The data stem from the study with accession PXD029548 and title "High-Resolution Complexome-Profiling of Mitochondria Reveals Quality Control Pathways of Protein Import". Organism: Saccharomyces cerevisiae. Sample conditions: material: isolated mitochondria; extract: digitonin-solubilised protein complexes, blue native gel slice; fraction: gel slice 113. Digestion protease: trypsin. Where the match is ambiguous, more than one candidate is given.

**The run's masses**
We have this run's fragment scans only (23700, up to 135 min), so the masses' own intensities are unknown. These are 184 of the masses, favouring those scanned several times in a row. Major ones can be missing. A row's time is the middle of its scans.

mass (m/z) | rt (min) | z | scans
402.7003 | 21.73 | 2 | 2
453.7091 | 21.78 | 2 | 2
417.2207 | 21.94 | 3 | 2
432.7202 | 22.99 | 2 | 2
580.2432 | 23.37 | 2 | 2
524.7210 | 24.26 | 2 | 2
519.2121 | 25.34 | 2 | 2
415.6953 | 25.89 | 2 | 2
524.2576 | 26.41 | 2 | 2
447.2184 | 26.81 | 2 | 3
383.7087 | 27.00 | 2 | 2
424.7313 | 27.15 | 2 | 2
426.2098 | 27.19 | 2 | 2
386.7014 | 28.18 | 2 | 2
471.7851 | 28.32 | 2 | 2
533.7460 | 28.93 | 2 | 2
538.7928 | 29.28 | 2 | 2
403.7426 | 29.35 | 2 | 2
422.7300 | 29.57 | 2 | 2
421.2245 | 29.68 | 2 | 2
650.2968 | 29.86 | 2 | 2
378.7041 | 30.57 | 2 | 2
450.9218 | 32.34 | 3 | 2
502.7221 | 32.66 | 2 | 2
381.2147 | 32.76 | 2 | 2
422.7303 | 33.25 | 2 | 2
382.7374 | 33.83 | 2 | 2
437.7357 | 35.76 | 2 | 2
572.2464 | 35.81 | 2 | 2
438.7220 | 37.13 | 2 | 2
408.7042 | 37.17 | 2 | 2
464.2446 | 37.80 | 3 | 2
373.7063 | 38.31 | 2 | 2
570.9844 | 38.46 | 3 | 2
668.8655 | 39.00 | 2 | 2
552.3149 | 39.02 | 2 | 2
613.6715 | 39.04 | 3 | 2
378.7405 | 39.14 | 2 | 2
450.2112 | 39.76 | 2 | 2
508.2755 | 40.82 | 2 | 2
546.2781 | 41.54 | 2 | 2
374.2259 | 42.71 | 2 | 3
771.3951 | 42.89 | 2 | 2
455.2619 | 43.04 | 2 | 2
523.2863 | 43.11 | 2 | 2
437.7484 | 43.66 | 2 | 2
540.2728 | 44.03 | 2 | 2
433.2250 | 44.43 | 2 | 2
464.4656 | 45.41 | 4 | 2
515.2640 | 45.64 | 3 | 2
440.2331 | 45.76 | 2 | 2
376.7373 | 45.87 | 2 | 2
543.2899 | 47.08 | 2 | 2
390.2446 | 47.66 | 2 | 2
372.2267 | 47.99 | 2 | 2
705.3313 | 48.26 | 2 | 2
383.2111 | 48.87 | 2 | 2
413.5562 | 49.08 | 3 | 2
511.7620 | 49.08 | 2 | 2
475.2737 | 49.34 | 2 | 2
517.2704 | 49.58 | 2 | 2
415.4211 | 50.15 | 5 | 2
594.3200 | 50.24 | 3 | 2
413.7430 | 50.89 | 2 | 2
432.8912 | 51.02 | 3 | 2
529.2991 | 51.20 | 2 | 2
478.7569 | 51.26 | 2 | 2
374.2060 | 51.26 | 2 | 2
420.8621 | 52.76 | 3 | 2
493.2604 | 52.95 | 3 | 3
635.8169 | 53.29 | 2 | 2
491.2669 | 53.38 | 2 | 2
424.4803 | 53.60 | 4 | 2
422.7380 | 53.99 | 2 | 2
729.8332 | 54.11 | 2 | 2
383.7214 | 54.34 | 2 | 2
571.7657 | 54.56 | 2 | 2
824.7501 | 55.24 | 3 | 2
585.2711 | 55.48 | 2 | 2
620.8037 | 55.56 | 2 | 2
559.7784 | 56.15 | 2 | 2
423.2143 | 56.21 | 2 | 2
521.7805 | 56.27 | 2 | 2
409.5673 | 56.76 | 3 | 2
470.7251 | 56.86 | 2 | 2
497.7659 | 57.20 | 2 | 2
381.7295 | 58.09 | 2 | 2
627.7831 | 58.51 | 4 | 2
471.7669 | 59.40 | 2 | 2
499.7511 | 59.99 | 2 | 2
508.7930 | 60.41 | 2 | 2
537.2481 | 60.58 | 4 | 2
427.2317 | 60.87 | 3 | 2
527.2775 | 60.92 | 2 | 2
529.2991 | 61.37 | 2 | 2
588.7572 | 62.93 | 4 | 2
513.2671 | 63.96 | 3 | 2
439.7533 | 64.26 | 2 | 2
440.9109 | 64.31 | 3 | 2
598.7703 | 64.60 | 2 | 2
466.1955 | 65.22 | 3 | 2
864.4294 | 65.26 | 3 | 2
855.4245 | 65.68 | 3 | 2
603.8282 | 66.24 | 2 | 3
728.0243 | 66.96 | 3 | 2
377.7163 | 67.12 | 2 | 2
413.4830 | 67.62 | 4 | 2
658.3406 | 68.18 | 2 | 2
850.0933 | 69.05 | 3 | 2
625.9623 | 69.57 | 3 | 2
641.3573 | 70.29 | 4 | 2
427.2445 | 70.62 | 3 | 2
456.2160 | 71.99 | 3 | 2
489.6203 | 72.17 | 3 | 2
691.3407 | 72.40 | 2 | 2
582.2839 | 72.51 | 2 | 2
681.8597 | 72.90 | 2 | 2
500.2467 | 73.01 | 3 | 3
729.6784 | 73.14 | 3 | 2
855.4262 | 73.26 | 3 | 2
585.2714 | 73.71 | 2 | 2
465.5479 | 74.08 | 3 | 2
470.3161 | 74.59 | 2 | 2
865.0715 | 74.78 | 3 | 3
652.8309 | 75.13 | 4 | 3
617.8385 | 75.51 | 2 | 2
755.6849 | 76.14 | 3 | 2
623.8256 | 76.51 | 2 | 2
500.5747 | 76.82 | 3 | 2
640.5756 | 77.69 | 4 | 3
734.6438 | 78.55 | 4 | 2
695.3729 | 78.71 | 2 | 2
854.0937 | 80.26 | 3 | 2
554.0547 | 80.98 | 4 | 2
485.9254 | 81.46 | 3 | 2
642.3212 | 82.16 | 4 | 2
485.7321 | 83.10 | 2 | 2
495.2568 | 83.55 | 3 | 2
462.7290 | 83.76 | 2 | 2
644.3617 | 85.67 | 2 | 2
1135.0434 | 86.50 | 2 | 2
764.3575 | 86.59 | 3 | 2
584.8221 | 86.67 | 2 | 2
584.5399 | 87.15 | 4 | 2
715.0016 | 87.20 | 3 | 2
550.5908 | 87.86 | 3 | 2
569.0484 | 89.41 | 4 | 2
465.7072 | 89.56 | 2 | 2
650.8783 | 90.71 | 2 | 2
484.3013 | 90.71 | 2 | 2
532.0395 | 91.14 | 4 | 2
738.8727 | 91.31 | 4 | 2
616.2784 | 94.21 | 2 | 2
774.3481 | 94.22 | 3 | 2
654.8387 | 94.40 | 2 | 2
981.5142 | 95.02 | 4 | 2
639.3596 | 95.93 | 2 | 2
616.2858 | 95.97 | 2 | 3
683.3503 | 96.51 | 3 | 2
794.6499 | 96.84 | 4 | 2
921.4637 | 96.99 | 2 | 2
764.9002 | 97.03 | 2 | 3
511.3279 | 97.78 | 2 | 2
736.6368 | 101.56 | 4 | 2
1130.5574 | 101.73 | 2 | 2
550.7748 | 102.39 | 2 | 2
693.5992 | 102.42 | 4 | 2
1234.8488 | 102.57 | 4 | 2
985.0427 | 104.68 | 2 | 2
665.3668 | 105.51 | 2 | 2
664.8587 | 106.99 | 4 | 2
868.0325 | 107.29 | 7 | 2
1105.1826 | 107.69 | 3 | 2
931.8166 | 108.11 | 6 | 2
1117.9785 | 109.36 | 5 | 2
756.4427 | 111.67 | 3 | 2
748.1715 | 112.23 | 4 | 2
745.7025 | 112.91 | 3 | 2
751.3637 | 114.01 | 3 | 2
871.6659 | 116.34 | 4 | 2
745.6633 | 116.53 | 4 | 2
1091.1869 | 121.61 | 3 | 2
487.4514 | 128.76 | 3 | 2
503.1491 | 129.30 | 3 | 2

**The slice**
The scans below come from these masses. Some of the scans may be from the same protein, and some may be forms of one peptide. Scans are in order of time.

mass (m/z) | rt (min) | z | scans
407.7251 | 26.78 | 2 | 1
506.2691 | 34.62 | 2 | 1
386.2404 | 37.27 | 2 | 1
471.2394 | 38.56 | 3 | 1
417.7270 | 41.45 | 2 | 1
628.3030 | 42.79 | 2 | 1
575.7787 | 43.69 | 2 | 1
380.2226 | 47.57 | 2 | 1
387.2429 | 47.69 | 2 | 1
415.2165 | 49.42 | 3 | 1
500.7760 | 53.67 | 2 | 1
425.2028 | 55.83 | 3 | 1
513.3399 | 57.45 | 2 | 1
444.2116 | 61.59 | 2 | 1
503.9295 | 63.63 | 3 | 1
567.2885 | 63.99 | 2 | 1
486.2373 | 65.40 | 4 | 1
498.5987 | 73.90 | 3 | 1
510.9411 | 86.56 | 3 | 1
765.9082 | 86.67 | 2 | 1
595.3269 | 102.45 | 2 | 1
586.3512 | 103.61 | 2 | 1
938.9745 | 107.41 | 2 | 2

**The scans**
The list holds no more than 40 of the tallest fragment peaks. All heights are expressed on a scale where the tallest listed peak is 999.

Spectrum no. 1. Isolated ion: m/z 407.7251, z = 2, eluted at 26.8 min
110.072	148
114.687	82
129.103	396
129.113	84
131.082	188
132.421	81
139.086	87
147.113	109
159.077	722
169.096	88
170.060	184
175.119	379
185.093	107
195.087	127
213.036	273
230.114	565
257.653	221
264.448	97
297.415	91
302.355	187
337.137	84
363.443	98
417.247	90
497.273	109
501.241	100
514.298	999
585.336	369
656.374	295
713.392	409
What each peak is:
y(1)+ 175.119
y(3)+ 417.247
y(4)+ 514.298
y(4)++ 257.653
y(5)+ 585.336
y(6)+ 656.374
y(7)+ 713.392
b(2)+ 159.077
b(3)+ 230.114
y(4)-NH3+ 497.273
a(2)+ 131.082
internal AP 169.096
imm R 129.113
Interpretation: TGAAPIER (very high, 99%)
Source protein: ADP,ATP carrier protein 1 (AAC1, P04710)

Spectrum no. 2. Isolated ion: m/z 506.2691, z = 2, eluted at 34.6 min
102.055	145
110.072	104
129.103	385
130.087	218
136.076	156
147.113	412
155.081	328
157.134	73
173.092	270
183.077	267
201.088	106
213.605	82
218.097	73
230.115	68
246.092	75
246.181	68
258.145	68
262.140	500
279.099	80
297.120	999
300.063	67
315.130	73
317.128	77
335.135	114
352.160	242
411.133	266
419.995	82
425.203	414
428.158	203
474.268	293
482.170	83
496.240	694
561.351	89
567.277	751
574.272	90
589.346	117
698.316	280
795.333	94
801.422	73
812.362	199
What each peak is:
y(1)+ 147.113
b(5)+ 589.346
y(1)-H2O+ 129.103
y(1)-NH3+ 130.087
y(2)-H2O+ 258.145
b(7)-CH4SO+ 801.422
a(5)+ 561.351
p-CH4SO++ 474.268
imm E 102.055
imm Y 136.076
Interpretation: RGYLVM(+15.99)EK (high, 90%)
Source protein: Large ribosomal subunit protein uL15m (MRPL10, P36520)
Another precursor seems to contribute: EANMAAYDK, 2+, precursor 506.72. Ions: b(2)+ 201.088, y(2)+ 262.140, b(3)+ 315.130, y(3)+ 425.203, y(4)+ 496.240, y(5)+ 567.277, y(6)+ 698.316, y(7)+ 812.362

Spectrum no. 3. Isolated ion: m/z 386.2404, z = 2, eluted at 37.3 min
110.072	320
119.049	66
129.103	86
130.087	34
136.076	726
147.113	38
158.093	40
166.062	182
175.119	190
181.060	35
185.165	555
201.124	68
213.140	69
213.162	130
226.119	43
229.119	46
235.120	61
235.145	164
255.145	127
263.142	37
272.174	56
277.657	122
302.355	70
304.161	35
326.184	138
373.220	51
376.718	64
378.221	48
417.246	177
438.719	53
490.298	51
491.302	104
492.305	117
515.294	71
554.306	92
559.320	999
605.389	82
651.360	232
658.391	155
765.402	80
What each peak is:
y(1)+ 175.119
y(2)+ 272.174
y(3)+ 373.220
y(5)+ 559.320
y(6)+ 658.391
b(2)+ 213.162
y(1)-NH3+ 158.093
y(2)-NH3+ 255.145
a(2)+ 185.165
Interpretation: IVSVTPR (very high, 98%)
Source protein: Ubiquinone biosynthesis monooxygenase COQ6, mitochondrial (COQ6, P53318)

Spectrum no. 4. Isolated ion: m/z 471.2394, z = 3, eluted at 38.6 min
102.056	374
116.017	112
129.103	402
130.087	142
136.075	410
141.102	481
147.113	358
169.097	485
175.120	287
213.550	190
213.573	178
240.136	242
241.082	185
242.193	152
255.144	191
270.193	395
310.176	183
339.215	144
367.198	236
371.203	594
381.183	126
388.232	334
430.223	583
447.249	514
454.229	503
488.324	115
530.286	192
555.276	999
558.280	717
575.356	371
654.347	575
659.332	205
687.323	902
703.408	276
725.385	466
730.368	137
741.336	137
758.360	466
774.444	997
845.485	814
What each peak is:
y(1)+ 147.113
y(2)+ 310.176
y(3)+ 367.198
y(4)+ 454.229
y(5)+ 555.276
y(6)+ 654.347
y(7)+ 725.385
b(2)+ 270.193
b(3)+ 430.223
b(4)+ 558.280
b(5)+ 687.323
b(6)+ 758.360
y(1)-H2O+ 129.103
y(1)-NH3+ 130.087
b(6)-NH3+ 741.336
a(4)+ 530.286
a(5)+ 659.332
a(6)+ 730.368
imm E 102.056
imm Y 136.075
Interpretation: RIC(+57.02)QEAVTSGYK (very high, 99%)
Source protein: a variant or close relative of MIOREX complex component 2 (COQ11, Q05892)

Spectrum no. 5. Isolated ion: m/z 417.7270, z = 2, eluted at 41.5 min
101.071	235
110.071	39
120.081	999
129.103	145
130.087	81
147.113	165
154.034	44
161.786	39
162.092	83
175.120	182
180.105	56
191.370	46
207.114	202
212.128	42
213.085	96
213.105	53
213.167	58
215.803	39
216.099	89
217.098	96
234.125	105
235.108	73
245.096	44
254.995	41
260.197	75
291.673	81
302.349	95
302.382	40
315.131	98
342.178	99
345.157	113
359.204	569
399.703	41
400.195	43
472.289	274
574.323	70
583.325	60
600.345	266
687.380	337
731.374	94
What each peak is:
y(1)+ 175.120
y(3)+ 359.204
y(4)+ 472.289
y(5)+ 600.345
y(6)+ 687.380
b(2)+ 235.108
y(3)-NH3+ 342.178
y(5)-NH3+ 583.325
y(5)-H2O++ 291.673
b(2)-H2O+ 217.098
b(3)-H2O+ 345.157
a(2)+ 207.114
internal SQ 216.099
imm Q 101.071
imm F 120.081
Interpretation: FSQIPSR (very high, 99%)
Source protein: Ubiquinone biosynthesis monooxygenase COQ6, mitochondrial (COQ6, P53318)

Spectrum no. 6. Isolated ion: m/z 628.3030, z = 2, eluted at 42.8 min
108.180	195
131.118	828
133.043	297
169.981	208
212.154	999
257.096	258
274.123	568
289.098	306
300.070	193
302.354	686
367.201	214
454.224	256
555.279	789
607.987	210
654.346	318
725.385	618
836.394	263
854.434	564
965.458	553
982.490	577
Relative to scan 4, the neutral mass is about 156.10 Da lighter. Recurring here: that scan's y(3)+, y(4)+, y(5)+, y(6)+ and y(7)+. Shifted by that mass: that scan's b(3)+ to 274.123 (b(2)+ here).
What each peak is:
y(3)+ 367.201
y(4)+ 454.224
y(5)+ 555.279
y(6)+ 654.346
y(7)+ 725.385
y(8)+ 854.434
y(9)+ 982.490
b(2)+ 274.123
y(9)-NH3+ 965.458
internal C(+57.02)Q 289.098
imm C(cam) 133.043
Interpretation: IC(+57.02)QEAVTSGYK (very high, 99%)
Source protein: a variant or close relative of MIOREX complex component 2 (COQ11, Q05892)

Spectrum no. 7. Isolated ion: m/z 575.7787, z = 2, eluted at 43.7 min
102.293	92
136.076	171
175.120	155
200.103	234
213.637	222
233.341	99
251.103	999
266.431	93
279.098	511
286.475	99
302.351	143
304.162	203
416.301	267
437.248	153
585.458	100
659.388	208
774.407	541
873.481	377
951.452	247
What each peak is:
y(1)+ 175.120
y(2)+ 304.162
y(8)+ 951.452
b(2)+ 200.103
imm Y 136.076
Interpretation: AQYANAIDER (high, 90%)
Source protein: Sensitive to high expression protein 9, mitochondrial (SHE9, Q04172)

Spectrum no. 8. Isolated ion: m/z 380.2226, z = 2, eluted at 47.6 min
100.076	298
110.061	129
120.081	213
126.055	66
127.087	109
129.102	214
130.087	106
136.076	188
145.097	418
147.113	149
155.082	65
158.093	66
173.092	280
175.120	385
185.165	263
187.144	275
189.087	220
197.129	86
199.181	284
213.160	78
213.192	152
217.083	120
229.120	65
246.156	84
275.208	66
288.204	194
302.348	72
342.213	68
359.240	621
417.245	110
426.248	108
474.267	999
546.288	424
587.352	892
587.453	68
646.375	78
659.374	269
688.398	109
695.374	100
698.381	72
What each peak is:
y(1)+ 175.120
y(2)+ 246.156
y(3)+ 359.240
y(4)+ 474.267
y(5)+ 587.352
y(6)+ 688.398
b(2)+ 173.092
y(1)-NH3+ 158.093
y(3)-NH3+ 342.213
b(2)-H2O+ 155.082
a(2)+ 145.097
internal LD 229.120
Interpretation: ATLDLAR (very high, 99%)
Source protein: Ubiquinone biosynthesis monooxygenase COQ6, mitochondrial (COQ6, P53318)

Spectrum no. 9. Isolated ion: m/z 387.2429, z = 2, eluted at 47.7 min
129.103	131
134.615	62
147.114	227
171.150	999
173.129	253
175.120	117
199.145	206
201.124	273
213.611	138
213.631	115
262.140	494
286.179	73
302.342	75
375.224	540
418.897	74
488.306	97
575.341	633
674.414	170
What each peak is:
y(1)+ 147.114
y(2)+ 262.140
y(3)+ 375.224
y(4)+ 488.306
y(5)+ 575.341
y(6)+ 674.414
b(2)+ 199.145
b(3)+ 286.179
y(1)-H2O+ 129.103
a(2)+ 171.150
internal SI-CO 173.129
internal SI 201.124
Interpretation: VVSIIDK (very high, 99%)
Source protein: Ubiquinone biosynthesis monooxygenase COQ6, mitochondrial (COQ6, P53318)

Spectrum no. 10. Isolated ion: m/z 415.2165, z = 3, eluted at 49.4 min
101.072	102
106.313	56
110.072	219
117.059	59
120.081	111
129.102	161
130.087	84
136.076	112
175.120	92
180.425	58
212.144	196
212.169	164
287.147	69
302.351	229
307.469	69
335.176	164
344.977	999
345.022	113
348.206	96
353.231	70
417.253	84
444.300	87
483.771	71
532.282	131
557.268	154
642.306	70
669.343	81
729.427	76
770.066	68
What each peak is:
y(1)+ 175.120
y(3)+ 417.253
y(4)+ 532.282
y(5)+ 669.343
y(5)++ 335.176
y(8)-NH3++ 557.268
imm Q 101.072
imm H 110.072
imm F 120.081
Interpretation: IQWFHDKNR (very high, 99%)
Source protein: Large ribosomal subunit protein uL15m (MRPL10, P36520)

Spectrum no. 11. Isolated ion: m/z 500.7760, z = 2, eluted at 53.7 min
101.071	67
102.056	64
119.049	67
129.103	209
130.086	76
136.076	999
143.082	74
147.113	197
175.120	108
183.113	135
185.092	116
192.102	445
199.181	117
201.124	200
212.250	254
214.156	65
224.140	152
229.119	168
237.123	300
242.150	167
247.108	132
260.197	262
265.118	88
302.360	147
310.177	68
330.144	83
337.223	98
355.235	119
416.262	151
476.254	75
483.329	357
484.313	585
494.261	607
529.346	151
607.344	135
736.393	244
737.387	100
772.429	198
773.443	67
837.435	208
What each peak is:
y(1)+ 175.120
y(3)+ 416.262
y(4)+ 529.346
y(6)+ 772.429
b(2)+ 229.119
a(1)+ 102.056
a(2)+ 201.124
imm Q 101.071
Interpretation: EVNELLQR (high, 90%)
Source protein: Sensitive to high expression protein 9, mitochondrial (SHE9, Q04172)
Another precursor seems to contribute: YTELPSYK, 2+, precursor 500.75. Ions: y(1)+ 147.113, b(2)+ 265.118, y(2)+ 310.177, y(4)+ 494.261, y(5)+ 607.344, y(6)+ 736.393, y(7)+ 837.435

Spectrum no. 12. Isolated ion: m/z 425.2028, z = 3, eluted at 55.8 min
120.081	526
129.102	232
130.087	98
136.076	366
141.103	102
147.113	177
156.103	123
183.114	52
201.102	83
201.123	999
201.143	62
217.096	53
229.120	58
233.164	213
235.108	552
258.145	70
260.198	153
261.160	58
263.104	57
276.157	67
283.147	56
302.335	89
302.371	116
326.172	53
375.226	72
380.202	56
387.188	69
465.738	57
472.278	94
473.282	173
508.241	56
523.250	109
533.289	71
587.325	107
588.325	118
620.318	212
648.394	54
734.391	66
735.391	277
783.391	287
What each peak is:
y(1)+ 147.113
y(2)+ 276.157
y(4)+ 533.289
y(5)+ 620.318
y(6)+ 783.391
y(7)++ 465.738
y(8)++ 523.250
b(2)+ 229.120
y(1)-H2O+ 129.102
y(1)-NH3+ 130.087
y(2)-H2O+ 258.145
y(3)-H2O+ 387.188
a(2)+ 201.123
internal DF-CO 235.108
internal DF 263.104
internal YSKE 508.241
imm F 120.081
imm Y 136.076
Interpretation: DIDFYSKEEK (very high, 99%)
Source protein: Large ribosomal subunit protein uL15m (MRPL10, P36520)

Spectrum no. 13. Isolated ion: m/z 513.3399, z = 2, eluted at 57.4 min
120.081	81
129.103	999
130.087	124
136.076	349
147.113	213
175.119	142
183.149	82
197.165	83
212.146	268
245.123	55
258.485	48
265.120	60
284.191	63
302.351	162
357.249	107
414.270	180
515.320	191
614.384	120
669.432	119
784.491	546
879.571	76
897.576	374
What each peak is:
y(1)+ 147.113
y(3)+ 357.249
y(4)+ 414.270
y(5)+ 515.320
y(6)+ 614.384
y(8)+ 784.491
y(9)+ 897.576
b(7)+ 669.432
b(9)+ 879.571
y(1)-H2O+ 129.103
y(1)-NH3+ 130.087
Interpretation: KLGLVTGPIK (very high, 99%)
Source protein: Large ribosomal subunit protein uL15m (MRPL10, P36520)

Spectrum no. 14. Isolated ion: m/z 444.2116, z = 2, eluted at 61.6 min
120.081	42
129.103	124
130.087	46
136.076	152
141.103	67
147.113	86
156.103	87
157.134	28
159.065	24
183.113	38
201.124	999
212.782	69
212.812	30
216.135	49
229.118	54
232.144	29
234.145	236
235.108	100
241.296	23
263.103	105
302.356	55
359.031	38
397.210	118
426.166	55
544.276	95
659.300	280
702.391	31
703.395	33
Against scan 12, this peptide measures about 386.18 Da lighter. Recurring here: that scan's b(2)+ and y(1)+. Shifted by that mass: scan 12's y(5)+ to 234.145 (y(2)+ here), y(6)+ to 397.210 (y(3)+ here).
What each peak is:
y(1)+ 147.113
y(2)+ 234.145
y(3)+ 397.210
y(4)+ 544.276
y(5)+ 659.300
b(2)+ 229.118
y(1)-H2O+ 129.103
y(1)-NH3+ 130.087
y(2)-H2O+ 216.135
a(2)+ 201.124
internal DF-CO 235.108
internal DF 263.103
internal DFY 426.166
imm F 120.081
imm Y 136.076
Interpretation: DIDFYSK (very high, 99%)
Source protein: Large ribosomal subunit protein uL15m (MRPL10, P36520)

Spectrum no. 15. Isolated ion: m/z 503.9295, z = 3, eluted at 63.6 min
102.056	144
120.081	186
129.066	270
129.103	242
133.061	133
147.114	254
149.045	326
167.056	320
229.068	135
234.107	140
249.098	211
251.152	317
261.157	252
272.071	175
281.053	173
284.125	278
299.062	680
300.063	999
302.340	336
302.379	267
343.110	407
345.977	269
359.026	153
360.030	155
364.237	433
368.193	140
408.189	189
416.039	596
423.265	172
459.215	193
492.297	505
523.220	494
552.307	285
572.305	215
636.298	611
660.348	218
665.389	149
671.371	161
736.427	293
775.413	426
What each peak is:
y(1)+ 147.114
y(2)+ 261.157
y(3)+ 408.189
y(4)+ 523.220
y(5)+ 636.298
y(6)++ 368.193
b(2)+ 251.152
b(3)+ 364.237
b(4)+ 492.297
b(7)+ 775.413
y(1)-H2O+ 129.103
y(5)-CH4SO+ 572.305
y(6)-CH4SO+ 671.371
internal PGE 284.125
imm E 102.056
Interpretation: LHLQPGEVLDM(+15.99)NK (very high, 99%)
Source protein: Large ribosomal subunit protein uL15m (MRPL10, P36520)

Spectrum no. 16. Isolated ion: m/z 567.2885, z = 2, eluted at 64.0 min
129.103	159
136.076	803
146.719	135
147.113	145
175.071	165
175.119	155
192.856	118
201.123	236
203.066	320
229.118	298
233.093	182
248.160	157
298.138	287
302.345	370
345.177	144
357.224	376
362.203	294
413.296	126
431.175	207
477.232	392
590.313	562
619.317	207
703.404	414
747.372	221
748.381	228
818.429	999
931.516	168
What each peak is:
y(1)+ 147.113
y(2)+ 248.160
y(3)+ 362.203
y(4)+ 477.232
y(5)+ 590.313
y(6)+ 703.404
y(7)+ 818.429
y(8)+ 931.516
b(2)+ 203.066
b(4)+ 431.175
y(1)-H2O+ 129.103
y(3)-NH3+ 345.177
b(3)-H2O+ 298.138
a(2)+ 175.071
internal SI 201.123
internal ID 229.118
Interpretation: DSIDIIDNTK (very high, 99%)
Source protein: Ubiquinone biosynthesis monooxygenase COQ6, mitochondrial (COQ6, P53318)

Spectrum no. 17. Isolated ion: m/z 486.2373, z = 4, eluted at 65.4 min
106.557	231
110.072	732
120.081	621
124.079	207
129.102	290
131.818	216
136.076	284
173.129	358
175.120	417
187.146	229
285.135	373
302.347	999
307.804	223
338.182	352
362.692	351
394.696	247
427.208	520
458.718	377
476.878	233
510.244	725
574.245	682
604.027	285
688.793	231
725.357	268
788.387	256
What each peak is:
y(1)+ 175.120
y(3)+ 427.208
y(4)+ 574.245
y(6)+ 788.387
y(6)++ 394.696
y(8)++ 458.718
b(3)+ 338.182
y(4)-CH4SO+ 510.244
y(6)-CH4SO++ 362.692
a(2)+ 173.129
internal HF 285.135
imm H 110.072
imm F 120.081
Interpretation: SIHFLENNAGATLM(+15.99)HDR (high, 90%)
Source protein: Ubiquinone biosynthesis monooxygenase COQ6, mitochondrial (COQ6, P53318)

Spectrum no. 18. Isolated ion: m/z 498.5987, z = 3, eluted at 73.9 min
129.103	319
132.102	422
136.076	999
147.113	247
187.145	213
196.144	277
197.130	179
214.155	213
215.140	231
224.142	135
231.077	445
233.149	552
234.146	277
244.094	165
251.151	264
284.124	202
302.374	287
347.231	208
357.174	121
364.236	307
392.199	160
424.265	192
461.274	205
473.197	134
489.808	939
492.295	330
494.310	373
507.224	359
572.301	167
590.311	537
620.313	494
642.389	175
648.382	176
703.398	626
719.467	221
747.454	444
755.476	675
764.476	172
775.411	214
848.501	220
Compared with scan 15, the neutral mass is about 15.99 Da lighter. Recurring here: scan 15's b(2)+, b(3)+, b(4)+, b(7)+ and y(1)+. Shifted by that mass: that scan's y(3)+ to 392.199, y(4)+ to 507.224, y(5)+ to 620.313.
What each peak is:
y(1)+ 147.113
y(3)+ 392.199
y(4)+ 507.224
y(5)+ 620.313
b(2)+ 251.151
b(3)+ 364.236
b(4)+ 492.295
b(7)+ 775.411
y(1)-H2O+ 129.103
Interpretation: LHLQPGEVLDMNK (very high, 99%)
Source protein: Large ribosomal subunit protein uL15m (MRPL10, P36520)

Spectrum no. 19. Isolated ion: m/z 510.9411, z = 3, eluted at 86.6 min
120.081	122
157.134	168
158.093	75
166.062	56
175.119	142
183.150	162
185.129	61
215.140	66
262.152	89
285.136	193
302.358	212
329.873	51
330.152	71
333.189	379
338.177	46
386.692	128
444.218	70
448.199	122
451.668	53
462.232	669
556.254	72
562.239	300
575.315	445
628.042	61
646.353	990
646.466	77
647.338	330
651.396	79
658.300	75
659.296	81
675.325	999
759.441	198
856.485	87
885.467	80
What each peak is:
y(1)+ 175.119
y(2)+ 262.152
y(3)+ 333.189
y(4)+ 462.232
y(5)+ 575.315
y(6)+ 646.353
y(7)+ 759.441
y(8)+ 856.485
b(2)+ 285.136
b(3)+ 448.199
b(4)+ 562.239
b(5)+ 675.325
b(6)++ 386.692
b(7)+ 885.467
y(1)-NH3+ 158.093
y(4)-H2O+ 444.218
b(5)-NH3+ 658.300
internal IA-CO 157.134
internal IA 185.129
imm F 120.081
Interpretation: FHYNLPIALEASR (very high, 99%)
Source protein: Large ribosomal subunit protein uL15m (MRPL10, P36520)

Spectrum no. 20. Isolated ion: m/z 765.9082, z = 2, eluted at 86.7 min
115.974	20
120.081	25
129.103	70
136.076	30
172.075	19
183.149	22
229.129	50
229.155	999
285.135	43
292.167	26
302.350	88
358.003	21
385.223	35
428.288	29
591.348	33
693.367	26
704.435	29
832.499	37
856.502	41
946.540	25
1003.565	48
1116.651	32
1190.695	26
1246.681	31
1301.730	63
What each peak is:
y(8)+ 856.502
y(11)+ 1246.681
b(2)+ 285.135
imm F 120.081
imm Y 136.076
Interpretation: FHYNLPIALEASR (low, 60%)
Source protein: Large ribosomal subunit protein uL15m (MRPL10, P36520), if the peptide is right

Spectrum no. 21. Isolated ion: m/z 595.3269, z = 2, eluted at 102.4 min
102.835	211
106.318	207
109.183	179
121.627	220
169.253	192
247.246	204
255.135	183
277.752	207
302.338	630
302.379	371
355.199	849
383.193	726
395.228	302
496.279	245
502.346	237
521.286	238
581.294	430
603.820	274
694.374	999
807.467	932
What each peak is:
y(3)+ 395.228
y(5)+ 581.294
y(6)+ 694.374
y(7)+ 807.467
b(4)+ 383.193
b(5)+ 496.279
a(4)+ 355.199
Interpretation: (-17.03)-QSAIILADTFK (high, 90%)
Source protein: MIOREX complex component 2 (COQ11, Q05892)

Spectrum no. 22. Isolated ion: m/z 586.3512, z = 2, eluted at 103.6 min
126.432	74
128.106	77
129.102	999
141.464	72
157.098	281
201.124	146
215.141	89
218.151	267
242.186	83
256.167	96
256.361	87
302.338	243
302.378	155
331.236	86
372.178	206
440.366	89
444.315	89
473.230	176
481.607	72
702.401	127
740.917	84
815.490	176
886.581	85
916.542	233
What each peak is:
y(2)+ 218.151
y(3)+ 331.236
y(4)+ 444.315
y(6)+ 702.401
y(7)+ 815.490
y(8)+ 916.542
b(2)+ 157.098
b(3)+ 256.167
y(2)-NH3+ 201.124
a(2)+ 129.102
internal TL 215.141
internal LK 242.186
internal LEE 372.178
Interpretation: GVVTLEEILKA (very high, 99%)
Source protein: MIOREX complex component 2 (COQ11, Q05892)

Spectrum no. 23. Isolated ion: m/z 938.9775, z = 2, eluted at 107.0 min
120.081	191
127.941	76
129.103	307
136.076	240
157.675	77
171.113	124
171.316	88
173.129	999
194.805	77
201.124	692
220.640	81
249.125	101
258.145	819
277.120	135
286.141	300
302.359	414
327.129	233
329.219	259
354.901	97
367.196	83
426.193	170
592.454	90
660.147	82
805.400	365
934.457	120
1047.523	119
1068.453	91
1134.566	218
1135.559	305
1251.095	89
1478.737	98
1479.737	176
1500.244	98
What each peak is:
y(6)+ 805.400
y(7)+ 934.457
y(8)+ 1047.523
y(9)+ 1134.566
y(13)+ 1478.737
b(2)+ 171.113
b(3)+ 286.141
a(3)+ 258.145
imm F 120.081
Interpretation: GLDIGSSLSLEPFWAER (high, 90%)
Source protein: Ubiquinone biosynthesis monooxygenase COQ6, mitochondrial (COQ6, P53318)

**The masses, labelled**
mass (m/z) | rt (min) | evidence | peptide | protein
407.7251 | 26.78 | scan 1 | TGAAPIER | AAC1
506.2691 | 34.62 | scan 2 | RGYLVM(+15.99)EK | MRPL10
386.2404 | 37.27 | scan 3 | IVSVTPR | COQ6
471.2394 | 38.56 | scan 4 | RIC(+57.02)QEAVTSGYK | a variant or close relative of COQ11
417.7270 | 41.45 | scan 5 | FSQIPSR | COQ6
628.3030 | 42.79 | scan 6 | IC(+57.02)QEAVTSGYK | a variant or close relative of COQ11
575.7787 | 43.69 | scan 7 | AQYANAIDER | SHE9
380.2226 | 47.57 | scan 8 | ATLDLAR | COQ6
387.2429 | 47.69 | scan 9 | VVSIIDK | COQ6
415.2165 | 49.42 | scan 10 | IQWFHDKNR | MRPL10
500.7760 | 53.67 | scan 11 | EVNELLQR | SHE9
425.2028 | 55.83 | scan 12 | DIDFYSKEEK | MRPL10
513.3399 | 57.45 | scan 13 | KLGLVTGPIK | MRPL10
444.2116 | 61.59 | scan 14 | DIDFYSK | MRPL10
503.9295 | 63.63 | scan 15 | LHLQPGEVLDM(+15.99)NK | MRPL10
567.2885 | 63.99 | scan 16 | DSIDIIDNTK | COQ6
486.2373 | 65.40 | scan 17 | SIHFLENNAGATLM(+15.99)HDR | COQ6
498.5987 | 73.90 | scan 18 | LHLQPGEVLDMNK | MRPL10
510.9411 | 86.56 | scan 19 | FHYNLPIALEASR | MRPL10
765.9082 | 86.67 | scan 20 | FHYNLPIALEASR (uncertain) | MRPL10, if the peptide is right
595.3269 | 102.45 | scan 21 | (-17.03)-QSAIILADTFK | COQ11
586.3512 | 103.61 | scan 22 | GVVTLEEILKA | COQ11
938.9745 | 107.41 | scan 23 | GLDIGSSLSLEPFWAER | COQ6

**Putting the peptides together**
- Scans 2, 10, 12, 13, 14, 15, 18 and 19: 7 peptides of Large ribosomal subunit protein uL15m (MRPL10, P36520). These scans cover residues 138-159, 162-171, 182-194 and 247-264 of its 322 residues. Scan 20 may belong here too.
- Scans 3, 5, 8, 9, 16, 17 and 23: 7 peptides of Ubiquinone biosynthesis monooxygenase COQ6, mitochondrial (COQ6, P53318). These scans cover residues 84-107, 123-129, 157-166, 210-216, 343-349 and 408-424 of its 479 residues.
- Scans 4, 6, 21 and 22: 4 peptides of MIOREX complex component 2 (COQ11, Q05892) or of its close relatives.
- Scans 7 and 11: 2 peptides of Sensitive to high expression protein 9, mitochondrial (SHE9, Q04172). These scans cover residues 204-213 and 219-226 of its 456 residues.